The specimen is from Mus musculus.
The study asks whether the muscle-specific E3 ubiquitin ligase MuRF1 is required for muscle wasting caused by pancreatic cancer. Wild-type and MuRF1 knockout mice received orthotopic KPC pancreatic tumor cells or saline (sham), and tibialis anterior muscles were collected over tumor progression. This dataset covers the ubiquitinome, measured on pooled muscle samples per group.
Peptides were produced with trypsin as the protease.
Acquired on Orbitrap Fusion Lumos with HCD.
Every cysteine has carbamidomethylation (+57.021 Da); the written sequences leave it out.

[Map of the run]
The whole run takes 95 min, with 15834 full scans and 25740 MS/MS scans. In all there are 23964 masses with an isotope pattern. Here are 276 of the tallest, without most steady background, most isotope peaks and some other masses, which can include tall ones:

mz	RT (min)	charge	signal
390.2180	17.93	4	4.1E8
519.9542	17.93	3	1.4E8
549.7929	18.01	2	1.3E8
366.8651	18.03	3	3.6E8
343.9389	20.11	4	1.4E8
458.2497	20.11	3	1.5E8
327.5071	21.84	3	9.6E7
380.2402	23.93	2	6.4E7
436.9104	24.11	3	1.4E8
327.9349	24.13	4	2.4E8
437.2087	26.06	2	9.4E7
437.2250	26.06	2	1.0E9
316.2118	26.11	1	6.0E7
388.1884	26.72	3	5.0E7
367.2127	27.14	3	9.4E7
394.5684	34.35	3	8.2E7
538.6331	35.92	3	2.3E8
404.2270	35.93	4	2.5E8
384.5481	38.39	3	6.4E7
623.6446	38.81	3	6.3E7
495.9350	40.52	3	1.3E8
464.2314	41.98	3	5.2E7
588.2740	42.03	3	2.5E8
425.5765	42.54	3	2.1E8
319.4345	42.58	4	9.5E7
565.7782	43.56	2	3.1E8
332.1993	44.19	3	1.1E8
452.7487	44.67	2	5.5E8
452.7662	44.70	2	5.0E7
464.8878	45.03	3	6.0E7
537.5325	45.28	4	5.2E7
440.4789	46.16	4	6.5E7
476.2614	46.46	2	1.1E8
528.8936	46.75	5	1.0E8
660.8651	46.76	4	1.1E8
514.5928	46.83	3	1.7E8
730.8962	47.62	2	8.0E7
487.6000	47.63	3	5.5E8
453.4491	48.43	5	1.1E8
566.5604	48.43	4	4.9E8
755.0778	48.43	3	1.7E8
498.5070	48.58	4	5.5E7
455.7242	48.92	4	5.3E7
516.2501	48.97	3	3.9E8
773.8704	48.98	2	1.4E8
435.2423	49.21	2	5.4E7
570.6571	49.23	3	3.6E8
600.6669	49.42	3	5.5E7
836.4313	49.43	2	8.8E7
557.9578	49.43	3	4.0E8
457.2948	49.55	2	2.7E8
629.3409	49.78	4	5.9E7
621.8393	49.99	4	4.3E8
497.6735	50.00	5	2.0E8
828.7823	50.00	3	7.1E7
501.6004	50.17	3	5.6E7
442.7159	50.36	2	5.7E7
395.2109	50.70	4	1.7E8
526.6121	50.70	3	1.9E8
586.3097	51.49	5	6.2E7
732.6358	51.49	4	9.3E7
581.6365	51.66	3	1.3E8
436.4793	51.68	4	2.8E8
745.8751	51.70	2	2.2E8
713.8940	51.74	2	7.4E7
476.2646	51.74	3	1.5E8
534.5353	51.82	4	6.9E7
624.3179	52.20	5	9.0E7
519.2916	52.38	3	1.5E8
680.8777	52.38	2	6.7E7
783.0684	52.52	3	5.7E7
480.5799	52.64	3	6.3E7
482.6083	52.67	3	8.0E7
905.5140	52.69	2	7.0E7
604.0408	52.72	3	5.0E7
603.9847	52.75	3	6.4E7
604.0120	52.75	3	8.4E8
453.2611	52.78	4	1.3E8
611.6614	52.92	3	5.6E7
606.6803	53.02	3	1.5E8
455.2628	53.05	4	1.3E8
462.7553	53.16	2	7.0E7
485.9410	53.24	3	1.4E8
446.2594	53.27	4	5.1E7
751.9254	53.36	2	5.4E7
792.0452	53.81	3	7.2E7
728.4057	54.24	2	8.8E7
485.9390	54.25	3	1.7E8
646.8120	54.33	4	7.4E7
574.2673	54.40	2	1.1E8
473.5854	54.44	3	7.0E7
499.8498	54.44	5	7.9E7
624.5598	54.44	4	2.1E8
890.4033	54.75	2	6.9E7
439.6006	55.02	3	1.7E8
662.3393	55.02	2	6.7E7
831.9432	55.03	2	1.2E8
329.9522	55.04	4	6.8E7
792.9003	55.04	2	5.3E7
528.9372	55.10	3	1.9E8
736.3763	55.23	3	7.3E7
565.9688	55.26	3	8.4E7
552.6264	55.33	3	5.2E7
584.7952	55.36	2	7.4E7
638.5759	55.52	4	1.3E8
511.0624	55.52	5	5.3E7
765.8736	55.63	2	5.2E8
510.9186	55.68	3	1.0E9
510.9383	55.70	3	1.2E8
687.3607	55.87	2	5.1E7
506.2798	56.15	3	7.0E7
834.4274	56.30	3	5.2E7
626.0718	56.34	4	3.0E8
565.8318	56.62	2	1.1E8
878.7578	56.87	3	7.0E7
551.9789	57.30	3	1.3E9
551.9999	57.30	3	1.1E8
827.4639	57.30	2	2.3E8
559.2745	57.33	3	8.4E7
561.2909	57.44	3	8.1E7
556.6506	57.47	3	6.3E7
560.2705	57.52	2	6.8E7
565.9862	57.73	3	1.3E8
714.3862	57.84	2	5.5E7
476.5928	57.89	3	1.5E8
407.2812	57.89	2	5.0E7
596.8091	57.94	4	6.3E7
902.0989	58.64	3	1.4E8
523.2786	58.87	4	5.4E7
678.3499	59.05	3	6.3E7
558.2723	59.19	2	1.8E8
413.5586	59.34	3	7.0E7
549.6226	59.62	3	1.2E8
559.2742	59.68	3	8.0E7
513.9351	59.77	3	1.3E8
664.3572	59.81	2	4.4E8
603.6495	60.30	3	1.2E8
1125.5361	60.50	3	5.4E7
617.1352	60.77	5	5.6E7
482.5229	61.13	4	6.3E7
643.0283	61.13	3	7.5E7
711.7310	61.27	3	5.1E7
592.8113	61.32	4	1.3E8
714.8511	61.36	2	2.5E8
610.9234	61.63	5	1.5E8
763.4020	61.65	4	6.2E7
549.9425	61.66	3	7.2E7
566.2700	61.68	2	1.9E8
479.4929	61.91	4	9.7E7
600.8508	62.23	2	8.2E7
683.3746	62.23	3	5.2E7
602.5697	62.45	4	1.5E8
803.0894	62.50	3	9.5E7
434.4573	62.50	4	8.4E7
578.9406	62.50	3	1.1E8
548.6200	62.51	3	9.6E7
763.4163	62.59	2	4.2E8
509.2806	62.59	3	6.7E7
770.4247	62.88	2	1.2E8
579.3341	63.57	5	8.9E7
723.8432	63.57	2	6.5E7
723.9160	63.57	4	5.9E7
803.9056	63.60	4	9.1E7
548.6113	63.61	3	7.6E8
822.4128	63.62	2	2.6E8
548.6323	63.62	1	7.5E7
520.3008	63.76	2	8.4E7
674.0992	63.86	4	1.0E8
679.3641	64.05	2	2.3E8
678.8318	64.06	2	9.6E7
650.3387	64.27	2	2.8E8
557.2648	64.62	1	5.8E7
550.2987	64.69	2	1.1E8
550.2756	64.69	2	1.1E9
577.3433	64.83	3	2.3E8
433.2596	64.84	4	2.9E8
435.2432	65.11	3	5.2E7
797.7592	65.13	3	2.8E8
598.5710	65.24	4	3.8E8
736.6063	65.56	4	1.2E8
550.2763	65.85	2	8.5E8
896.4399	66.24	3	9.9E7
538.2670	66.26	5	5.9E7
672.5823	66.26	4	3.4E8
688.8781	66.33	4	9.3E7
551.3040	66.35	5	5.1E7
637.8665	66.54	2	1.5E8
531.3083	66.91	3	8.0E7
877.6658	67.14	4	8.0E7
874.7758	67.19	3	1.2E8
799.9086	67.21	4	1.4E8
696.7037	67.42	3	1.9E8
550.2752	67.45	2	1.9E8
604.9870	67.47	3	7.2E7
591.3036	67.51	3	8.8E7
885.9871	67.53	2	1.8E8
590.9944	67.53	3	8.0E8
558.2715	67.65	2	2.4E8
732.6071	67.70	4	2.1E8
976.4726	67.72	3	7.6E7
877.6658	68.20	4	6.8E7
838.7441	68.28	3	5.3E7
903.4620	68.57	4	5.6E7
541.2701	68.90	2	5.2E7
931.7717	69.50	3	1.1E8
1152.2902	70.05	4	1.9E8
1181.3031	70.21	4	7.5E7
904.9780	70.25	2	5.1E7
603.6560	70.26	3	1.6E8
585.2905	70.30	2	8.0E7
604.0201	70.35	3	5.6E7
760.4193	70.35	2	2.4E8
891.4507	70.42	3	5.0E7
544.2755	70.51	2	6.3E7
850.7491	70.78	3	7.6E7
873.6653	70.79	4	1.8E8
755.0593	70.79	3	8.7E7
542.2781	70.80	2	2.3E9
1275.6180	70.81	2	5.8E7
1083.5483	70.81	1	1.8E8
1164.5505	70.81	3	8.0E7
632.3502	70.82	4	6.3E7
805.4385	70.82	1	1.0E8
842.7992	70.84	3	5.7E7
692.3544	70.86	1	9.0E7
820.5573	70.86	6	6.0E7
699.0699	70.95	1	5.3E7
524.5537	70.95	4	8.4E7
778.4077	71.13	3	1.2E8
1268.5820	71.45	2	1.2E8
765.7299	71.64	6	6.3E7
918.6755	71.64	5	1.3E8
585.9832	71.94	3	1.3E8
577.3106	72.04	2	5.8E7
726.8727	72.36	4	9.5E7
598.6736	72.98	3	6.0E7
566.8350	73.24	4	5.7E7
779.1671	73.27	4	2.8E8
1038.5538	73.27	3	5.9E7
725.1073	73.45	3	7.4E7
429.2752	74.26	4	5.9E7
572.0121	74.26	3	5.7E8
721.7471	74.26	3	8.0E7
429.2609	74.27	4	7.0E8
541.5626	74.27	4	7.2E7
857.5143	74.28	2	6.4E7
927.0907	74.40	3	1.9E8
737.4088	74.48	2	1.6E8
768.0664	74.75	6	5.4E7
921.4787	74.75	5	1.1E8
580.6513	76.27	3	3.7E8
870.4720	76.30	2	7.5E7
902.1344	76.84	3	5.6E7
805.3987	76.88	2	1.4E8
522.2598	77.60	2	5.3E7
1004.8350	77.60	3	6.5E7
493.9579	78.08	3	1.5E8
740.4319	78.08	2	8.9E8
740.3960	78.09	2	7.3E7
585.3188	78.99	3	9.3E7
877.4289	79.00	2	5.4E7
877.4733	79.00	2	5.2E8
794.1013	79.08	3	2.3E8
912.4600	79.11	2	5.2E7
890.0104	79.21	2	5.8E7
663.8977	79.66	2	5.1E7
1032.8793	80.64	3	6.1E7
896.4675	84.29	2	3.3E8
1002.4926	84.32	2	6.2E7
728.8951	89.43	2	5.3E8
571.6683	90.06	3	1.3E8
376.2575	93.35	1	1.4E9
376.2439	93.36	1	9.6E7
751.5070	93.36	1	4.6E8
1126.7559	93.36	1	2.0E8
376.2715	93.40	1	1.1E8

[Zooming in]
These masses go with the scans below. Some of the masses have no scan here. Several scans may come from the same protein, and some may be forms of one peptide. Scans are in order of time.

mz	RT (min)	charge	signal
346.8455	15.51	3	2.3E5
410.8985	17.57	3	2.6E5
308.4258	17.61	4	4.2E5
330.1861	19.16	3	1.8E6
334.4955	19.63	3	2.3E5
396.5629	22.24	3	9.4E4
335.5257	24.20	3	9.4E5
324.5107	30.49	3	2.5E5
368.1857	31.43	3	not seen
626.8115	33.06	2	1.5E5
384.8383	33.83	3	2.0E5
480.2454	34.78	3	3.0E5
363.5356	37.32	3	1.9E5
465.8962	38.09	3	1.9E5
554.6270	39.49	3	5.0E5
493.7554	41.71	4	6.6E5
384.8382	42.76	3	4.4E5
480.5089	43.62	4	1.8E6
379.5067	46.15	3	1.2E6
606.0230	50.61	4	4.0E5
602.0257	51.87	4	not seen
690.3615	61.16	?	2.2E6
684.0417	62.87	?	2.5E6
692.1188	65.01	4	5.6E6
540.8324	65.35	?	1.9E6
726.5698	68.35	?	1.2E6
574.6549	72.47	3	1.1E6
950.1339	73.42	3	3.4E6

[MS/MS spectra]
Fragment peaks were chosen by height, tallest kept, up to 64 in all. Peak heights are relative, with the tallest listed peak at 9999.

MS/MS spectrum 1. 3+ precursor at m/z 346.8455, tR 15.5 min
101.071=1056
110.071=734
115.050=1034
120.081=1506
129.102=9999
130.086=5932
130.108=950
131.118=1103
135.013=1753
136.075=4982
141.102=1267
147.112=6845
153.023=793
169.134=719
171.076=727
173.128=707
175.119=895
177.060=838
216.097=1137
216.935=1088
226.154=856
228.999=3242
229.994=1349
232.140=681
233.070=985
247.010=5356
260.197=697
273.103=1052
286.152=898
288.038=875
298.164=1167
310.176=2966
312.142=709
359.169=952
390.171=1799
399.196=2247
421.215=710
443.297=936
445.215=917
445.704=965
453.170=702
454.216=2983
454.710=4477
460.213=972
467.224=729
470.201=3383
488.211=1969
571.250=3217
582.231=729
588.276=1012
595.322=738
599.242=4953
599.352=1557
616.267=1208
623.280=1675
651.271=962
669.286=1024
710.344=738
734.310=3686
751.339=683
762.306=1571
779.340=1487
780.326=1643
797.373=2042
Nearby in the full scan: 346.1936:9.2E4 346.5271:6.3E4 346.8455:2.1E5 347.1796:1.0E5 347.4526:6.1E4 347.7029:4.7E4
Peak assignments: y1 (147.112), y2 (310.176), y4 (595.322), y4^2 (298.164), y5 (710.344), y6 (797.373), y6^2 (399.196), y1-H2O (129.102), y1-NH3 (130.086), y3-H2O (421.215), y7-H2O^2 (454.216), y7-NH3^2 (454.710), SDR internal (359.169), SDRE internal (488.211), Imm-Q (101.071), Imm-Y (136.075)
Top candidate: IQSDREYK (50%); LQSDREYK (50%)
The sequence fits with Ile and with Leu.
Protein: Nebulin (Neb, A0A571BF58)

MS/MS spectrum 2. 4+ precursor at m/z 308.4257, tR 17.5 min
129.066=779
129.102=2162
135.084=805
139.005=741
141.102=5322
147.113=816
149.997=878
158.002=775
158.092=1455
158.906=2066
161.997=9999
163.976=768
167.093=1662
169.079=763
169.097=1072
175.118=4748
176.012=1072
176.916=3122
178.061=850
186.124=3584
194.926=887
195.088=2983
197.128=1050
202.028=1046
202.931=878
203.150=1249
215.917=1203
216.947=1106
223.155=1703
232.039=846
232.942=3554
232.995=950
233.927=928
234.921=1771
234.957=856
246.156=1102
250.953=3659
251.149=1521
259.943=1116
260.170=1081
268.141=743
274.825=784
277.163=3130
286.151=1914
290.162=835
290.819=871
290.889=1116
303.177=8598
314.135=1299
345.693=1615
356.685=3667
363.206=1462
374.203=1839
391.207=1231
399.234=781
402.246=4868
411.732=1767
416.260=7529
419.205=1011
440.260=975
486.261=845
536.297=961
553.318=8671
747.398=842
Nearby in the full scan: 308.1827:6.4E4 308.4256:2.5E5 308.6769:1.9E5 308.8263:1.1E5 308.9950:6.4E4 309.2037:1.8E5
Peak assignments: y1 (175.118), y2 (246.156), y3 (303.177), y4 (416.260), y5 (553.318), y5^2 (277.163), y6^2 (345.693), y7 (747.398), y7^2 (374.203), y1-NH3 (158.092), y3-NH3 (286.151), y4-NH3 (399.234), y5-NH3 (536.297), y9-NH3^2 (486.261)
Top candidate: K(+114.04)QLGHHIGAR (99%)
Protein: Nebulin (Neb, A0A571BF58)

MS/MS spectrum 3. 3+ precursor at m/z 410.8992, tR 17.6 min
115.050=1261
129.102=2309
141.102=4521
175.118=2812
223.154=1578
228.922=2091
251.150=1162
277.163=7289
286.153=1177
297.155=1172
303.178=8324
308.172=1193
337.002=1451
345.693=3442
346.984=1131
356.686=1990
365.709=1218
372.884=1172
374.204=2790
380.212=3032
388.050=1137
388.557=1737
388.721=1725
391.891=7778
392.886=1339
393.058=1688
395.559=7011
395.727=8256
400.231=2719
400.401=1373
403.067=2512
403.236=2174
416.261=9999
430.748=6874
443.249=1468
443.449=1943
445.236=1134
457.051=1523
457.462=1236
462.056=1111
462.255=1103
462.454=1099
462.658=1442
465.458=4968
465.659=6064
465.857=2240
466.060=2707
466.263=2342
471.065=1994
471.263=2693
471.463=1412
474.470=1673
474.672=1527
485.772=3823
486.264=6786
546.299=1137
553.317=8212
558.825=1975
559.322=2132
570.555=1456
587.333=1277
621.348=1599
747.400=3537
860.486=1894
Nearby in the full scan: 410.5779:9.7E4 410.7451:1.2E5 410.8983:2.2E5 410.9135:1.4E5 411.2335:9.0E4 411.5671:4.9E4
Same neutral mass as scan 2, at another charge and at about the same time. Recurring here: that scan's y1, y3, y4, y5, y5^2, y6^2, y7 and y7^2.
Peak assignments: y1 (175.118), y3 (303.178), y4 (416.261), y5 (553.317), y5^2 (277.163), y6^2 (345.693), y7 (747.400), y7^2 (374.204), y8 (860.486), y8^2 (430.748), y3-NH3 (286.153), y9-NH3^2 (486.264), LGH internal (308.172)
Top candidate: K(+114.04)QLGHHIGAR (99%)
Protein: Nebulin (Neb, A0A571BF58)

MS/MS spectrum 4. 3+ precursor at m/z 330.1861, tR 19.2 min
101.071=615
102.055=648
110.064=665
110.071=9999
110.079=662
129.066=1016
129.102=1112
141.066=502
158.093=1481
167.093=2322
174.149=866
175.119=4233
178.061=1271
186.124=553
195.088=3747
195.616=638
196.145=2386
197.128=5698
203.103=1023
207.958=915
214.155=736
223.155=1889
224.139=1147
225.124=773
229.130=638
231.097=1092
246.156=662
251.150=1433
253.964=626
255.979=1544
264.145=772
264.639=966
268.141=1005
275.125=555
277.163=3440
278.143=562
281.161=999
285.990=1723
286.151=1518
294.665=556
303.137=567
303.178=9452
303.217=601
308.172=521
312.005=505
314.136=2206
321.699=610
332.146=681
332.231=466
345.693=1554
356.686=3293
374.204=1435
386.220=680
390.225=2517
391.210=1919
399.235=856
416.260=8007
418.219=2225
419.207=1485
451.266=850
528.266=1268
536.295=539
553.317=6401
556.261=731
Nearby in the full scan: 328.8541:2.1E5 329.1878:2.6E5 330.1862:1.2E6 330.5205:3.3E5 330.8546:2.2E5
Against scan 2, the neutral mass is about 242.14 Da lighter. The peaks in common include that scan's y1, y2, y3, y4, y5, y5^2, y6^2 and y7^2.
Peak assignments: y1 (175.119), y2 (246.156), y3 (303.178), y4 (416.260), y5 (553.317), y5^2 (277.163), y6^2 (345.693), y7^2 (374.204), y1-NH3 (158.093), y2-NH3 (229.130), y3-NH3 (286.151), y4-NH3 (399.235), y5-NH3 (536.295), b2-H2O (224.139), b2-NH3 (225.124), b3-H2O (281.161), b4-H2O (418.219), b4-NH3 (419.207), b5-NH3 (556.261), b5-H2O^2 (278.143), a1 (101.071), a2 (214.155), GA internal (129.066), GH-CO internal (167.093), GH internal (195.088), HI-CO internal (223.155), HI internal (251.150), HH internal (275.125), LGH internal (308.172), GHH internal (332.146), Imm-H (110.071)
Top candidate: QLGHHIGAR (99%)
Protein: Nebulin (Neb, A0A571BF58)

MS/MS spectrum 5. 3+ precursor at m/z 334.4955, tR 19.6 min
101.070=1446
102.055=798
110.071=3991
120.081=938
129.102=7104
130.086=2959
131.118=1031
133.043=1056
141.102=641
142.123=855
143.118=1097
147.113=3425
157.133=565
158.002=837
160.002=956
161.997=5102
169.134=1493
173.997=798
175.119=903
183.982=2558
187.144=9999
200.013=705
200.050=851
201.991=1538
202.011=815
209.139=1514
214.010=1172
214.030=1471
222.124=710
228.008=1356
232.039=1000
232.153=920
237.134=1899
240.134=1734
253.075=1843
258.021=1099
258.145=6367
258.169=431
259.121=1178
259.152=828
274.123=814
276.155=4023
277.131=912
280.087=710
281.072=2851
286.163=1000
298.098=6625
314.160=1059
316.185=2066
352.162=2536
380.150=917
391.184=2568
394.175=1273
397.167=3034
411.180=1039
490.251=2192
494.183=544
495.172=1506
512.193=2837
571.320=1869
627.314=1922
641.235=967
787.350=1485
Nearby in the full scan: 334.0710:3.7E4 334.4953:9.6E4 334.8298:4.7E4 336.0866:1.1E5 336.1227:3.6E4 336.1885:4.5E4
Peak assignments: y1 (147.113), y2 (276.155), y3 (391.184), y4 (490.251), y5 (627.314), y5^2 (314.160), y6 (787.350), y6^2 (394.175), y1-H2O (129.102), y1-NH3 (130.086), y2-H2O (258.145), a2 (187.144), HVD internal (352.162), CHV internal (397.167), ICH internal (411.180), CHVD internal (512.193), Imm-E (102.055), Imm-H (110.071), Imm-C(cam) (133.043)
Top candidate: TICHVDEK (99%)
Protein: Nebulin (Neb, A0A571BF58)

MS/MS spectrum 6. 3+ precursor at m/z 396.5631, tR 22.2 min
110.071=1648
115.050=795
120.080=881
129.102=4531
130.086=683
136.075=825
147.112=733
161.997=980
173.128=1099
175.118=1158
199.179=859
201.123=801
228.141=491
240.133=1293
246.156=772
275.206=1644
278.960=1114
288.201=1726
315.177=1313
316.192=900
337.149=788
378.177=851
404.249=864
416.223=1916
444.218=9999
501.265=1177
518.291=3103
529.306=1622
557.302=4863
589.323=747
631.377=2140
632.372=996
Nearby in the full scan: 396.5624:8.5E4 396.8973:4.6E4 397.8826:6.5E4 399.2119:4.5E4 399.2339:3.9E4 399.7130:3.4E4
Peak assignments: y1 (147.112), y2 (275.206), y3 (404.249), y4 (518.291), y5 (631.377), y5^2 (316.192), b2 (228.141), b3 (315.177), b4 (444.218), b5 (557.302), y1-H2O (129.102), y1-NH3 (130.086), y4-NH3 (501.265), a4 (416.223), a5 (529.306)
Top candidate: RASEILNEKK (99%)
Protein: Nebulin (Neb, A0A571BF58)

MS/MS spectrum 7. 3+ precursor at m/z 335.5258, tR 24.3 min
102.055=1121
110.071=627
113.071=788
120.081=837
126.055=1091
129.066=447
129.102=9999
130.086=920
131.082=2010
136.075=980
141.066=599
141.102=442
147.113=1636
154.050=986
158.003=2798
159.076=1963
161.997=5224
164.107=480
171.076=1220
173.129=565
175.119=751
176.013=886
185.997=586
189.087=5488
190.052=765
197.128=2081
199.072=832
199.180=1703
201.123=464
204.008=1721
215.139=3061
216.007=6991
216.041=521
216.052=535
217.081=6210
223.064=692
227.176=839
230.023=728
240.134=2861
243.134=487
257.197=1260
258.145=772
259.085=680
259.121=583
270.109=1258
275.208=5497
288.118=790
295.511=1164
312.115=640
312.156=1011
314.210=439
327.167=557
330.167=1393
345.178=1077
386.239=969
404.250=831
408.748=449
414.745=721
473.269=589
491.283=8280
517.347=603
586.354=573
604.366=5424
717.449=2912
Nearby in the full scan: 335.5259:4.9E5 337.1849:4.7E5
Peak assignments: y1 (147.113), y2 (275.208), y3 (404.250), y4 (491.283), y5 (604.366), y6 (717.449), b2 (159.076), b3 (288.118), y1-H2O (129.102), y1-NH3 (130.086), y2-H2O (257.197), y3-H2O (386.239), y4-H2O (473.269), y5-H2O (586.354), y7-H2O^2 (414.745), b2-H2O (141.066), b3-H2O (270.109), a2 (131.082), SEI-H2O internal (312.156), SEK-H2O internal (327.167), SEI internal (330.167), SEK internal (345.178), Imm-E (102.055)
Top candidate: ASEIISEKK (99%)
Protein: Nebulin (Neb, A0A571BF58)

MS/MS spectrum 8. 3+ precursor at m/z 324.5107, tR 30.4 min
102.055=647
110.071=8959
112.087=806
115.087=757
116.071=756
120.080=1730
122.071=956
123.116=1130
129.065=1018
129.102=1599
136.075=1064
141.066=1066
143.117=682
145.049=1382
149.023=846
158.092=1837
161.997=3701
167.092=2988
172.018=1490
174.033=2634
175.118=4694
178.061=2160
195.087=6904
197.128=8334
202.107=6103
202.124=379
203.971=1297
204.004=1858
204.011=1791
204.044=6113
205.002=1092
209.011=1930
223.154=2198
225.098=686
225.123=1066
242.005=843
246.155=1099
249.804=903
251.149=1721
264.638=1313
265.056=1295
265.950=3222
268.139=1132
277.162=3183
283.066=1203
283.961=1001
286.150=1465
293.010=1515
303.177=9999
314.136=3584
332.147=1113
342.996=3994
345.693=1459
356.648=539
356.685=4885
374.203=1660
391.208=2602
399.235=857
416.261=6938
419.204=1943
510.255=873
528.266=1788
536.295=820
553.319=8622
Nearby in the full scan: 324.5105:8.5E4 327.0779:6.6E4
Compared with scan 4, the neutral mass is about 17.03 Da lighter. Shared peaks include scan 4's y1, y2, y3, y4, y5, y5^2, y6^2 and y7^2.
Peak assignments: y1 (175.118), y2 (246.155), y3 (303.177), y4 (416.261), y5 (553.319), y5^2 (277.162), y6^2 (345.693), y7^2 (374.203), y7^3 (249.804), b2 (225.123), b4 (419.204), y1-NH3 (158.092), y3-NH3 (286.150), y4-NH3 (399.235), y5-NH3 (536.295), a2 (197.128), a4 (391.208), GA internal (129.065), GH-CO internal (167.092), GH internal (195.087), HI-CO internal (223.154), HI internal (251.149), GHH internal (332.147), Imm-H (110.071), Imm-R-NH3 (112.087)
Top candidate: (-17.03)-QLGHHIGAR (99%)
Protein: Nebulin (Neb, A0A571BF58)

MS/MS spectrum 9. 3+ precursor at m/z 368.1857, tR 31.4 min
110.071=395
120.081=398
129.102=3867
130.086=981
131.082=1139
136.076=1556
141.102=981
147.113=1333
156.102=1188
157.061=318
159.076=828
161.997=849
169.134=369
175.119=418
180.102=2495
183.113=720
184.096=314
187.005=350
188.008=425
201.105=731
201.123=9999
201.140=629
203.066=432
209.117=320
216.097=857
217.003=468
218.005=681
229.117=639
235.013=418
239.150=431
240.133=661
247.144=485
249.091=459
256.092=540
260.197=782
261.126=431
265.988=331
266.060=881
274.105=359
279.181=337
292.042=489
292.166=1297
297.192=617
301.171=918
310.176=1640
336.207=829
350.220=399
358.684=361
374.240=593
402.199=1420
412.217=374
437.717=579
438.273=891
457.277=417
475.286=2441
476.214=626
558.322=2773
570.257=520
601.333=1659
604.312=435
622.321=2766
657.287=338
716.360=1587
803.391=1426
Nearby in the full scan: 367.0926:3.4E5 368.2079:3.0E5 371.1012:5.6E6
Peak assignments: y1 (147.113), y2 (310.176), y3 (438.273), y4 (601.333), y4^2 (301.171), y5 (716.360), y5^2 (358.684), y6 (803.391), y6^2 (402.199), y7^2 (437.717), b2 (229.117), y1-H2O (129.102), y1-NH3 (130.086), y2-H2O (292.166), a2 (201.123), ASD-H2O internal (256.092), ASD internal (274.105), DYKY internal (570.257), Imm-Y (136.076)
Top candidate: DIASDYKYK (99%)
Protein: Nebulin (Neb, A0A571BF58)

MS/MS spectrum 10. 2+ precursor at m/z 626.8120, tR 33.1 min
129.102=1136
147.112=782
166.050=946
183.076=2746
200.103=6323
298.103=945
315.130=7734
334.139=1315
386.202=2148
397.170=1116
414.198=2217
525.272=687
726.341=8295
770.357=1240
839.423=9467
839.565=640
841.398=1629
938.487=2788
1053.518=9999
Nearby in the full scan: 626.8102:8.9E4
Peak assignments: y1 (147.112), y4 (525.272), y6 (726.341), y7 (839.423), y8 (938.487), y9 (1053.518), b2 (200.103), b3 (315.130), b4 (414.198), y1-H2O (129.102), b2-NH3 (183.076), b3-NH3 (298.103), b4-NH3 (397.170), a4 (386.202)
Top candidate: AQDVISNTNYK (99%)
Protein: Nebulin (Neb, A0A571BF58)

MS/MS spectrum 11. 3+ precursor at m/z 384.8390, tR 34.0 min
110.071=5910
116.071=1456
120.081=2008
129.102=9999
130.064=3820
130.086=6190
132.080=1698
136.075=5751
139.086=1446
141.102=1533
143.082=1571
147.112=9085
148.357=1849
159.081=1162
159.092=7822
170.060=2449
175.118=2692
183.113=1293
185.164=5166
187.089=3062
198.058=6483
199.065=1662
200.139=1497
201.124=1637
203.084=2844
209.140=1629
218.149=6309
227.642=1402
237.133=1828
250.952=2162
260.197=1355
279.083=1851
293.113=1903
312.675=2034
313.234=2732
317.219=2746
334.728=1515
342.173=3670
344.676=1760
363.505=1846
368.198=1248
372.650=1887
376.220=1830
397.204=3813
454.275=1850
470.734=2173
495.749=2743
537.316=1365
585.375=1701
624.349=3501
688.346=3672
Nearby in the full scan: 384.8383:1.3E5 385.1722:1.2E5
Peak assignments: y1 (147.112), y2 (218.149), y3 (317.219), y4 (454.275), y4^2 (227.642), y6 (688.346), y6^2 (344.676), b2 (279.083), y1-H2O (129.102), y1-NH3 (130.086), y2-H2O (200.139), y2-NH3 (201.124), y5-CH4SO (537.316), y6-CH4SO (624.349), y6-CH4SO^2 (312.675), p-CH4SO^3 (363.505), Imm-H (110.071), Imm-W (159.092)
Top candidate: M(+15.99)MWSM(+15.99)HVAK (70%); MM(+15.99)WSM(+15.99)HVAK (30%)
The fragments leave the site open.
Protein: Nebulin (Neb, A0A571BF58)

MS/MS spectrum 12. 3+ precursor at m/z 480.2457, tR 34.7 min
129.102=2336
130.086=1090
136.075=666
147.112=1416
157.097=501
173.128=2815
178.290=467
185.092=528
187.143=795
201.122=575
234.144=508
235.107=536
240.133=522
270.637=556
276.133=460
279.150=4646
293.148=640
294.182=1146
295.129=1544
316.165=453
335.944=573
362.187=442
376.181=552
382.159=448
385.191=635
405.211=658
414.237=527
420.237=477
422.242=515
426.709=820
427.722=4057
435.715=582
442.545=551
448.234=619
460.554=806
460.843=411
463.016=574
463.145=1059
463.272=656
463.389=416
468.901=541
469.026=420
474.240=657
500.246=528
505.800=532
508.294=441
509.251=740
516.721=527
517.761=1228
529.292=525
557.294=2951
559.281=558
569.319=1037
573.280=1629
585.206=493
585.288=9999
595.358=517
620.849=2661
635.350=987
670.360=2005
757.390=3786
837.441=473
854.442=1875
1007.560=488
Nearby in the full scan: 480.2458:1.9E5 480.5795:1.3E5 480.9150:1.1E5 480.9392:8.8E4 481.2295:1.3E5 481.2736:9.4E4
Peak assignments: y1 (147.112), y2 (294.182), y3 (422.242), y4 (569.319), y5 (670.360), y6 (757.390), y7 (854.442), y7^2 (427.722), b3 (448.234), b4 (585.288), b4^2 (293.148), b6^2 (385.191), b7^2 (435.715), b8^2 (509.251), b9^2 (573.280), y1-H2O (129.102), y1-NH3 (130.086), y3-NH3 (405.211), b6-H2O^2 (376.181), b7-H2O^2 (426.709), b8-H2O^2 (500.246), a3 (420.237), a4 (557.294), p-H2O^3 (474.240), PS-CO internal (157.097), PS internal (185.092), FQ internal (276.133), Imm-Y (136.075)
Top candidate: YRQHPSTFQFK (99%)
Protein: Nebulin (Neb, A0A571BF58)

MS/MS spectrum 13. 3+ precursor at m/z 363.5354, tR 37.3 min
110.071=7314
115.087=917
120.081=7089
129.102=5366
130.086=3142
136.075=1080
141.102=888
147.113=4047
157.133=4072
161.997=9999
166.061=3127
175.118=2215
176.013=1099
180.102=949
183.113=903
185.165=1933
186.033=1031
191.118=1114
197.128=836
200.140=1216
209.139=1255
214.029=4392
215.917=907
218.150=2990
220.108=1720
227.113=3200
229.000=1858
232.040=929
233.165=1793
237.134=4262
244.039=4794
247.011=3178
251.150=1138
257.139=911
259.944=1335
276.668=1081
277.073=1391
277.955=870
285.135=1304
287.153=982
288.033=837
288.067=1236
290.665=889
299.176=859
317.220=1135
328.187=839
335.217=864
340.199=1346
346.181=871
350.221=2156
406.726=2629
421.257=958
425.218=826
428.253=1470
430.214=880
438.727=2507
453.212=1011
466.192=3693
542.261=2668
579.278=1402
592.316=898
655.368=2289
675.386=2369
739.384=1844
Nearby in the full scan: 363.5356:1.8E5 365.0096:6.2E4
Peak assignments: y1 (147.113), y2 (218.150), y3 (317.220), y5 (592.316), y6 (739.384), y7^2 (438.727), b3 (350.221), y1-H2O (129.102), y1-NH3 (130.086), y2-H2O (200.140), y4-NH3 (428.253), y6-CH4SO (675.386), y7-CH4SO^2 (406.726), y7-NH3^2 (430.214), a2 (185.165), Imm-H (110.071), Imm-F (120.081)
Top candidate: LVHFM(+15.99)QVAK (99%)
Protein: Nebulin (Neb, A0A571BF58)

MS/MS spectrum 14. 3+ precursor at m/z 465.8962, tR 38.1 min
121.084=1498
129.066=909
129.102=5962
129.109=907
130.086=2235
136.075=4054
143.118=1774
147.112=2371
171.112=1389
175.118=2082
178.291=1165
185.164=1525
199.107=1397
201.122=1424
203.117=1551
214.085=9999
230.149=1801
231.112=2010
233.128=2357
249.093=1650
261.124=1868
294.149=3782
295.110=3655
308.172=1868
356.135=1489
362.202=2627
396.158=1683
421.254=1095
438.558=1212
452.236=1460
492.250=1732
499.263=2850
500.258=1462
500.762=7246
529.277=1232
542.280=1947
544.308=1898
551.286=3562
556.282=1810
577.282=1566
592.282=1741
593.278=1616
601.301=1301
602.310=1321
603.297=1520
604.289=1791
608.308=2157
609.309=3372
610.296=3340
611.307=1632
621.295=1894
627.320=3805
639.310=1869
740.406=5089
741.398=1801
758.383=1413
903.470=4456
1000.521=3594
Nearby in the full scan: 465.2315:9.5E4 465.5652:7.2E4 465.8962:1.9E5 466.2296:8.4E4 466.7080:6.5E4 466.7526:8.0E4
Peak assignments: y1 (147.112), y3 (362.202), y4 (499.263), y5 (627.320), y6 (740.406), y7 (903.470), y7^2 (452.236), y8 (1000.521), y8^2 (500.762), y9^2 (551.286), b2 (295.110), b3 (396.158), y1-H2O (129.102), y1-NH3 (130.086), y5-H2O (609.309), y5-NH3 (610.296), y8-NH3^2 (492.250), y9-H2O^2 (542.280), b2-CH4SO (231.112), TP-CO internal (171.112), TP internal (199.107), PY-CO internal (233.128), PY internal (261.124), Imm-Y (136.075)
Top candidate: FM(+15.99)TPYIQHSQK (99%)
Protein: Nebulin (Neb, A0A571BF58)

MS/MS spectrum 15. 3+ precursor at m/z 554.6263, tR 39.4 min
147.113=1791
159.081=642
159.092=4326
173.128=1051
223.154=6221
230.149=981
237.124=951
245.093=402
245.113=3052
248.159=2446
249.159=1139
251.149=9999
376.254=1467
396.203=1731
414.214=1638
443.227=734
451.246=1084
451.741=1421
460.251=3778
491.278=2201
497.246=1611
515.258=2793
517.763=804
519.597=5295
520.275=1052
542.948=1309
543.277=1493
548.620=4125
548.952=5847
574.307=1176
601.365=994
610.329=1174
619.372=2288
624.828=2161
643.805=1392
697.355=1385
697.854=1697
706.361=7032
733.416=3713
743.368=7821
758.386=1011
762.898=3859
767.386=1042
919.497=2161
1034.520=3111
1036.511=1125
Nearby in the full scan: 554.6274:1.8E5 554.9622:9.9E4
Peak assignments: y1 (147.113), y2 (248.159), y3 (376.254), y4 (491.278), y5 (619.372), y6 (733.416), y7 (919.497), y7^2 (460.251), y8 (1034.520), y8^2 (517.763), y9^2 (574.307), y10^2 (624.828), y11^2 (706.361), y12^2 (762.898), b2 (251.149), b3 (414.214), b4 (515.258), b6 (743.368), b10^2 (643.805), b12^2 (758.386), y2-H2O (230.149), y5-H2O (601.365), y7-H2O^2 (451.246), y7-NH3^2 (451.741), y11-H2O^2 (697.355), y11-NH3^2 (697.854), b3-H2O (396.203), b4-H2O (497.246), b5-H2O (610.329), a2 (223.154), p-H2O^3 (548.620), p-NH3^3 (548.952), Imm-W (159.092)
Top candidate: HLYTIDWNKDKTK (99%)
Protein: Nebulin (Neb, A0A571BF58)

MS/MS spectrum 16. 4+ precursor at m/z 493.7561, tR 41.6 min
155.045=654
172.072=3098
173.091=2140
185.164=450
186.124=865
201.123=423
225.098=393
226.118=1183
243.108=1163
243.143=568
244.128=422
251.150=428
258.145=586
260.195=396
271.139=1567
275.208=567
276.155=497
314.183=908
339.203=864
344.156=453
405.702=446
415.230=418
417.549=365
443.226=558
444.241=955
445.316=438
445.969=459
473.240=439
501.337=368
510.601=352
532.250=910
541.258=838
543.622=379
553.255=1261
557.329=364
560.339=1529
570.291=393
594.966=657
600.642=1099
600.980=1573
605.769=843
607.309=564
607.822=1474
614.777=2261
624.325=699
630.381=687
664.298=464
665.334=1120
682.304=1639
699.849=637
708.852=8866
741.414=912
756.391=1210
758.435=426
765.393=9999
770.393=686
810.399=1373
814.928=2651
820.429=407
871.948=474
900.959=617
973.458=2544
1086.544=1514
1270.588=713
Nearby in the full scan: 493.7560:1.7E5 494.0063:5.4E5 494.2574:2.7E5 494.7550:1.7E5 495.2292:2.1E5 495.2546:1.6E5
Peak assignments: y2 (276.155), y4 (553.255), y5 (682.304), y6 (810.399), y6^2 (405.702), y7 (973.458), y8 (1086.544), y9^2 (607.822), y10^2 (665.334), y11^2 (708.852), y12^2 (765.393), y12^3 (510.601), y13^2 (814.928), y13^3 (543.622), y14^2 (871.948), y15^3 (600.642), y16^3 (624.325), b2 (173.091), b4 (344.156), b5 (443.226), y2-H2O (258.145), y5-H2O (664.298), y11-H2O^2 (699.849), y12-H2O^2 (756.391), a5 (415.230), GN internal (172.072), LS internal (201.123), AGN internal (243.108), DK internal (244.128), GNV internal (271.139), LSDK internal (444.241), y15^3 iso1 (600.980)
Top candidate: TAGNVLSDKLYKENYEK (99%)
Protein: Nebulin (Neb, A0A571BF58)

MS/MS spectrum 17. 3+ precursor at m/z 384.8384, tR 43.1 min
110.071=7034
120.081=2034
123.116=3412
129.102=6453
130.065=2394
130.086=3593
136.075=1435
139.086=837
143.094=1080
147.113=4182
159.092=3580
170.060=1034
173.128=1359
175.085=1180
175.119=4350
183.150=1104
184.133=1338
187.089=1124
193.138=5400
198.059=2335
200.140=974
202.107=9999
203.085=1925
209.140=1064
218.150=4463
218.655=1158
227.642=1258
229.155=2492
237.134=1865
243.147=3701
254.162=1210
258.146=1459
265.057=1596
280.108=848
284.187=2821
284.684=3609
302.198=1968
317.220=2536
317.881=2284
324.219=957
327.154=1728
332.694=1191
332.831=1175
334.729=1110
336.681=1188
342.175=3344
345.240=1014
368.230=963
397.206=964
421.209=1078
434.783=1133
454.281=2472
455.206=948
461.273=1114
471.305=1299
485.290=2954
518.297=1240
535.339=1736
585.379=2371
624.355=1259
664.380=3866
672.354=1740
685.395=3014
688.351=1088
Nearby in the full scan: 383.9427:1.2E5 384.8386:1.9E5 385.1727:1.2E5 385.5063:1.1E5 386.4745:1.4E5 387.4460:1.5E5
Peak assignments: y1 (147.113), y2 (218.150), y3 (317.220), y4 (454.281), y4^2 (227.642), y6 (672.354), y6^2 (336.681), y1-H2O (129.102), y1-NH3 (130.086), y2-H2O (200.140), y7-NH3^2 (421.209), SMHV internal (455.206), Imm-H (110.071), Imm-W (159.092)
Top candidate: M(+15.99)M(+15.99)WSMHVAK (65%); M(+15.99)MWSM(+15.99)HVAK (20%); MM(+15.99)WSM(+15.99)HVAK (10%)
The fragments leave the site open.
Protein: Nebulin (Neb, A0A571BF58)

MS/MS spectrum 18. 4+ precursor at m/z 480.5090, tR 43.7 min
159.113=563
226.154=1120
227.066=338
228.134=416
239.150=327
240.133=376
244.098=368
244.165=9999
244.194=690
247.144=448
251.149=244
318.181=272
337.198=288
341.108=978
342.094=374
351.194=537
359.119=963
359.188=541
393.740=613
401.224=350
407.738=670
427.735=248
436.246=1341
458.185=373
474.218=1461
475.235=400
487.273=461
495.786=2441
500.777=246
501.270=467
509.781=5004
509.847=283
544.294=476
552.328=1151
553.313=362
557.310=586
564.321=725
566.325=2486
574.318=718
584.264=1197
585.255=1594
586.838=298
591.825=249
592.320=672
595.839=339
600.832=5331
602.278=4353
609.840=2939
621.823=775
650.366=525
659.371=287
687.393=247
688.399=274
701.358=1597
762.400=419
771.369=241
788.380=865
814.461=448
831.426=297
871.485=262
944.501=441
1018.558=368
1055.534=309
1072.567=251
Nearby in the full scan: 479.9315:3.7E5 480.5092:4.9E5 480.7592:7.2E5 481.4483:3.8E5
Peak assignments: y2 (244.165), y3 (359.188), y4 (474.218), y5 (602.278), y6 (701.358), y7 (788.380), b5 (564.321), b6^2 (351.194), b7 (814.461), b7^2 (407.738), b8 (871.485), b8^2 (436.246), b9 (1018.558), b9^2 (509.781), b10^2 (566.325), b11^2 (609.840), b12^2 (659.371), y2-H2O (226.154), y5-H2O (584.264), y5-NH3 (585.255), b2-H2O (239.150), b2-NH3 (240.133), b8-NH3^2 (427.735), b9-H2O^2 (500.777), b9-NH3^2 (501.270), b10-H2O^2 (557.310), b11-H2O^2 (600.832), b12-H2O^2 (650.366), VQ internal (228.134), HI internal (251.149), IGF internal (318.181), QDD internal (359.119), VQDD internal (458.185)
Top candidate: KQLGHHIGFLSVQDDPK (99%)
Protein: Nebulin (Neb, A0A571BF58)

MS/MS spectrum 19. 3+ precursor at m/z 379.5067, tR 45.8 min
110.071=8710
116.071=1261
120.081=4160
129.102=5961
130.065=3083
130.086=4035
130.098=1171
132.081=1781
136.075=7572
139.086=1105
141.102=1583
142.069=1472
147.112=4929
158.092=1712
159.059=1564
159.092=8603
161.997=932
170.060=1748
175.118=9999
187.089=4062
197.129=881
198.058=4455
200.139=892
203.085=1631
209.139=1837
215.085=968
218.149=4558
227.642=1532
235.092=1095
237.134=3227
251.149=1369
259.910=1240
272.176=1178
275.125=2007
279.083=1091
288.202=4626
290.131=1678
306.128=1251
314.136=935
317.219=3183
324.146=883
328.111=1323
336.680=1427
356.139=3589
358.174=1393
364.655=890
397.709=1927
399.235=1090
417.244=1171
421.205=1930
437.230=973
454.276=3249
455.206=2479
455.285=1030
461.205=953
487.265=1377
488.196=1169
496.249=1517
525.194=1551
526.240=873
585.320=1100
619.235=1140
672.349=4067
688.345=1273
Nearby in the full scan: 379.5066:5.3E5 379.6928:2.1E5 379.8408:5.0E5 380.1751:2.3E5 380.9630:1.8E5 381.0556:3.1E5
Peak assignments: y1 (147.112), y2 (218.149), y3 (317.219), y4 (454.276), y4^2 (227.642), y5 (585.320), y6 (672.349), y6^2 (336.680), b2 (279.083), y1-H2O (129.102), y1-NH3 (130.086), y2-H2O (200.139), y7-NH3^2 (421.205), b2-CH4SO (215.085), b4-CH4SO (488.196), b5-CH4SO (619.235), p-CH4SO^3 (358.174), SMH internal (356.139), SMHV internal (455.206), Imm-H (110.071), Imm-W (159.092)
Top candidate: M(+15.99)MWSMHVAK (60%); MM(+15.99)WSMHVAK (35%)
The fragments leave the site open.
Protein: Nebulin (Neb, A0A571BF58)

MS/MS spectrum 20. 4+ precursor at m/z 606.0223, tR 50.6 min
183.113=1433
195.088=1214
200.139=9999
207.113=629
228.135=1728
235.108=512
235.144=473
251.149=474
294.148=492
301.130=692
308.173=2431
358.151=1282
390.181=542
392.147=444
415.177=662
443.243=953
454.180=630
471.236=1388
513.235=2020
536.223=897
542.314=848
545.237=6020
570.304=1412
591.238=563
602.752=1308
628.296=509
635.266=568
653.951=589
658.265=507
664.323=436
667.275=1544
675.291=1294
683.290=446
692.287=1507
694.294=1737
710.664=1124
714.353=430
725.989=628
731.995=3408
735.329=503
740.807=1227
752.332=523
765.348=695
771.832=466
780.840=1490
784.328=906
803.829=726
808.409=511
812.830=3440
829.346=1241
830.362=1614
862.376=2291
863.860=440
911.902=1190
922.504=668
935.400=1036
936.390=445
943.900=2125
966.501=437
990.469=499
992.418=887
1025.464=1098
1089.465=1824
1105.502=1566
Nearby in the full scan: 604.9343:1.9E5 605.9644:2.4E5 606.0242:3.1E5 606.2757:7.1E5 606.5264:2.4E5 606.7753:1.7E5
Peak assignments: y2 (294.148), y3 (454.180), y4 (591.238), y5 (692.287), y6 (829.346), y6^2 (415.177), y7 (992.418), y8 (1089.465), y8^2 (545.237), y9^2 (602.752), y10^2 (667.275), y11^2 (740.807), y12^2 (784.328), y13^2 (812.830), y14^2 (862.376), y15^2 (943.900), y16^3 (675.291), y17^3 (694.294), y18^3 (731.995), b2 (228.135), y3-CH4SO (390.181), y6-CH4SO (765.348), y8-CH4SO (1025.464), y8-CH4SO^2 (513.235), y8-H2O^2 (536.223), y10-H2O^2 (658.265), y13-H2O^2 (803.829), y15-CH4SO^2 (911.902), y15-NH3^2 (935.400), a2 (200.139), GH internal (195.088), SF-CO internal (207.113), SF internal (235.108), HY internal (301.130), LGH internal (308.173), GHY internal (358.151), FED internal (392.147), LGHY internal (471.236)
Top candidate: NILGHYVGSFEDPYHTHCM(+15.99)K (99%)
Protein: Nebulin (Neb, A0A571BF58)

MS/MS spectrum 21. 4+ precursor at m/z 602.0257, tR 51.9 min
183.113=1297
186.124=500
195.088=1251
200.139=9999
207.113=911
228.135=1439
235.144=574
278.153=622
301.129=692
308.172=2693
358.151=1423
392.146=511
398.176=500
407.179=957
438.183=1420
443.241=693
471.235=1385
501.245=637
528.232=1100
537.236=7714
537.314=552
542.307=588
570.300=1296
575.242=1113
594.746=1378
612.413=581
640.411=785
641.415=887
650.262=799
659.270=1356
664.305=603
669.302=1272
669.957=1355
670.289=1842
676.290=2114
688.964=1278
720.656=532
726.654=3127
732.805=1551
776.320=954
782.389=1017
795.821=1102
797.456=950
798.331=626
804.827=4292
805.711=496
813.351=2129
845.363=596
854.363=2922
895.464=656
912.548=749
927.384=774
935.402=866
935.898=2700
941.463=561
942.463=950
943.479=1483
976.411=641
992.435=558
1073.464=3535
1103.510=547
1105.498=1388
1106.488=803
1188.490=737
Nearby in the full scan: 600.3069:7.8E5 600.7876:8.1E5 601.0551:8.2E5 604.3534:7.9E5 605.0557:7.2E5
Against scan 20, this peptide measures about 15.99 Da lighter. The peaks in common include scan 20's b2. Moved by the same mass, divided by the ion's charge: that scan's y3 to 438.183, y4 to 575.242, y5 to 676.290, y6 to 813.351, y6^2 to 407.179.
Peak assignments: y2 (278.153), y3 (438.183), y4 (575.242), y5 (676.290), y6 (813.351), y6^2 (407.179), y7 (976.411), y8 (1073.464), y8^2 (537.236), y9 (1188.490), y9^2 (594.746), y10^2 (659.270), y11^2 (732.805), y12^2 (776.320), y13^2 (804.827), y14^2 (854.363), y15^2 (935.898), y16^3 (669.957), y17^3 (688.964), y18^3 (726.654), b2 (228.135), y6-H2O^2 (398.176), y8-H2O^2 (528.232), y10-H2O^2 (650.262), y13-H2O^2 (795.821), y14-H2O^2 (845.363), y15-NH3^2 (927.384), a2 (200.139), GH internal (195.088), HY internal (301.129), LGH internal (308.172), GHY internal (358.151), FED internal (392.146), LGHY internal (471.235), y16^3 iso1 (670.289)
Top candidate: NILGHYVGSFEDPYHTHCMK (99%)
Protein: Nebulin (Neb, A0A571BF58)

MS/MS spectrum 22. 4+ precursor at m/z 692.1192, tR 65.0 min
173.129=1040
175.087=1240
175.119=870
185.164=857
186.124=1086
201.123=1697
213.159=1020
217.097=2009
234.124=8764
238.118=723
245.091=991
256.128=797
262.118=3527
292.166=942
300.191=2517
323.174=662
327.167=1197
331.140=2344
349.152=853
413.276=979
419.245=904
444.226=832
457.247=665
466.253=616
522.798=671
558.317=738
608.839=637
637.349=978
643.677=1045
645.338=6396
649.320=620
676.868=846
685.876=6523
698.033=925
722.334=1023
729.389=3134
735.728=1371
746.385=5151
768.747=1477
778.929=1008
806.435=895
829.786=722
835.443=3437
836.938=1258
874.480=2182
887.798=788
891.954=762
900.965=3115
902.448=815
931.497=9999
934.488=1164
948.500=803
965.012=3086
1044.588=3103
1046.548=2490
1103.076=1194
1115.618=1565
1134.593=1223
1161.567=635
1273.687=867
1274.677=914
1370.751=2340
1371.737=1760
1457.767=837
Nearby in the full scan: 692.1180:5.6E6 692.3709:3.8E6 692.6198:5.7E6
Peak assignments: y1 (175.119), y3 (419.245), y5 (645.338), y5^2 (323.174), y6 (746.385), y7 (874.480), y7^3 (292.166), y8 (931.497), y8^2 (466.253), y9 (1044.588), y9^2 (522.798), y10 (1115.618), y10^2 (558.317), y11^2 (608.839), y12 (1273.687), y12^2 (637.349), y13 (1370.751), y13^2 (685.876), y14 (1457.767), y14^2 (729.389), y15^2 (778.929), y17^2 (900.965), y18^2 (965.012), y18^3 (643.677), y19^2 (1046.548), y19^3 (698.033), y20^2 (1103.076), y20^3 (735.728), y21^3 (768.747), y22^3 (806.435), y23^3 (835.443), b2 (262.118), b3 (349.152), y8-H2O^2 (457.247), y13-H2O^2 (676.868), y17-H2O^2 (891.954), b2-NH3 (245.091), b3-H2O (331.140), b4-H2O (444.226), b8-NH3 (948.500), a2 (234.124), SL-CO internal (173.129), LV-CO internal (185.164), GK internal (186.124), SL internal (201.123), LV internal (213.159), PGT-H2O internal (238.118), PGT internal (256.128), SLV internal (300.191), PGTA internal (327.167), SLVL internal (413.276)
Top candidate: NFSLVLYKEDVSPGTAIGKTPEMLR (99%)
Protein: a variant or close relative of Nebulin (Neb, A0A571BF58)

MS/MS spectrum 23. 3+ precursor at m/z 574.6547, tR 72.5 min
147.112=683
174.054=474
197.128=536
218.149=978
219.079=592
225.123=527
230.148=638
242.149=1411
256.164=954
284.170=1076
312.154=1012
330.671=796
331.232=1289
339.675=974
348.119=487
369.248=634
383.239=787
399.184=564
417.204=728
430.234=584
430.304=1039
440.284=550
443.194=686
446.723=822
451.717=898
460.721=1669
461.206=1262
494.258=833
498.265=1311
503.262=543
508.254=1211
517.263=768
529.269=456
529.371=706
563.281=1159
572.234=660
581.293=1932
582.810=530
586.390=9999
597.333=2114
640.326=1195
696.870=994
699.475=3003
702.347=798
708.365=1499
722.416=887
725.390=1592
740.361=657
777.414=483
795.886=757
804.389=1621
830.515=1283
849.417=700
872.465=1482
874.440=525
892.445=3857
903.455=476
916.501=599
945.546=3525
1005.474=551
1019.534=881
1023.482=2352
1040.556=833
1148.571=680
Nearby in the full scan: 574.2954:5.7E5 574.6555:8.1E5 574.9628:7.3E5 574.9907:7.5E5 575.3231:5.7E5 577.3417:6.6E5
Peak assignments: y1 (147.112), y2 (218.149), y3 (331.232), y4 (430.304), y5 (529.371), y6 (586.390), y7 (699.475), y8 (830.515), y9 (945.546), b2 (230.148), b4 (494.258), b5 (581.293), b6^2 (339.675), b7 (777.414), b8 (892.445), b8^2 (446.723), b9 (1023.482), b5-H2O (563.281), b6-H2O^2 (330.671), b8-H2O (874.440), b9-H2O (1005.474), PV internal (197.128), GVV internal (256.164), PVD internal (312.154), LGVV internal (369.248), SPVD internal (399.184), PVDM internal (443.194)
Top candidate: TKYTSPVDMLGVVLAK (99%)
Protein: Nebulin (Neb, A0A571BF58)

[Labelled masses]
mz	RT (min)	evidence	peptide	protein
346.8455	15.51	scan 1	IQSDREYK (I or L uncertain)	Neb
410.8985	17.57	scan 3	K(+114.04)QLGHHIGAR	Neb
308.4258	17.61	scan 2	K(+114.04)QLGHHIGAR	Neb
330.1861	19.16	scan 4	QLGHHIGAR	Neb
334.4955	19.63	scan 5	TICHVDEK	Neb
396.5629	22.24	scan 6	RASEILNEKK	Neb
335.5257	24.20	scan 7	ASEIISEKK	Neb
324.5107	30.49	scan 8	(-17.03)-QLGHHIGAR	Neb
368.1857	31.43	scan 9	DIASDYKYK	Neb
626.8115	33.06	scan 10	AQDVISNTNYK	Neb
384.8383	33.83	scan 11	M(+15.99)MWSM(+15.99)HVAK (site uncertain)	Neb
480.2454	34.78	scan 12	YRQHPSTFQFK	Neb
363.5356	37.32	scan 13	LVHFM(+15.99)QVAK	Neb
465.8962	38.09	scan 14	FM(+15.99)TPYIQHSQK	Neb
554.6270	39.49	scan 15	HLYTIDWNKDKTK	Neb
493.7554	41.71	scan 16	TAGNVLSDKLYKENYEK	Neb
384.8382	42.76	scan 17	M(+15.99)M(+15.99)WSMHVAK (site uncertain)	Neb
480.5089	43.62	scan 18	KQLGHHIGFLSVQDDPK	Neb
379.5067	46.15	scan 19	M(+15.99)MWSMHVAK (site uncertain)	Neb
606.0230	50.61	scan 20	NILGHYVGSFEDPYHTHCM(+15.99)K	Neb
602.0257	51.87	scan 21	NILGHYVGSFEDPYHTHCMK	Neb
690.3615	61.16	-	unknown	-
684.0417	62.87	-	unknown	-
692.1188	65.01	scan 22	NFSLVLYKEDVSPGTAIGKTPEMLR	a variant or close relative of Neb
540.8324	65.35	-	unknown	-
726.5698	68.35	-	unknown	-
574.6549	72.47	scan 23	TKYTSPVDMLGVVLAK	Neb
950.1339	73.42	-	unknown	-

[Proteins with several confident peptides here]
- Scans 1, 2, 3, 4, 5, 6, 7, 8, 9, 10, 11, 12, 13, 14, 15, 16, 17, 18, 19, 20, 21, 22 and 23: 18 peptides of Nebulin (Neb, A0A571BF58) or of its close relatives.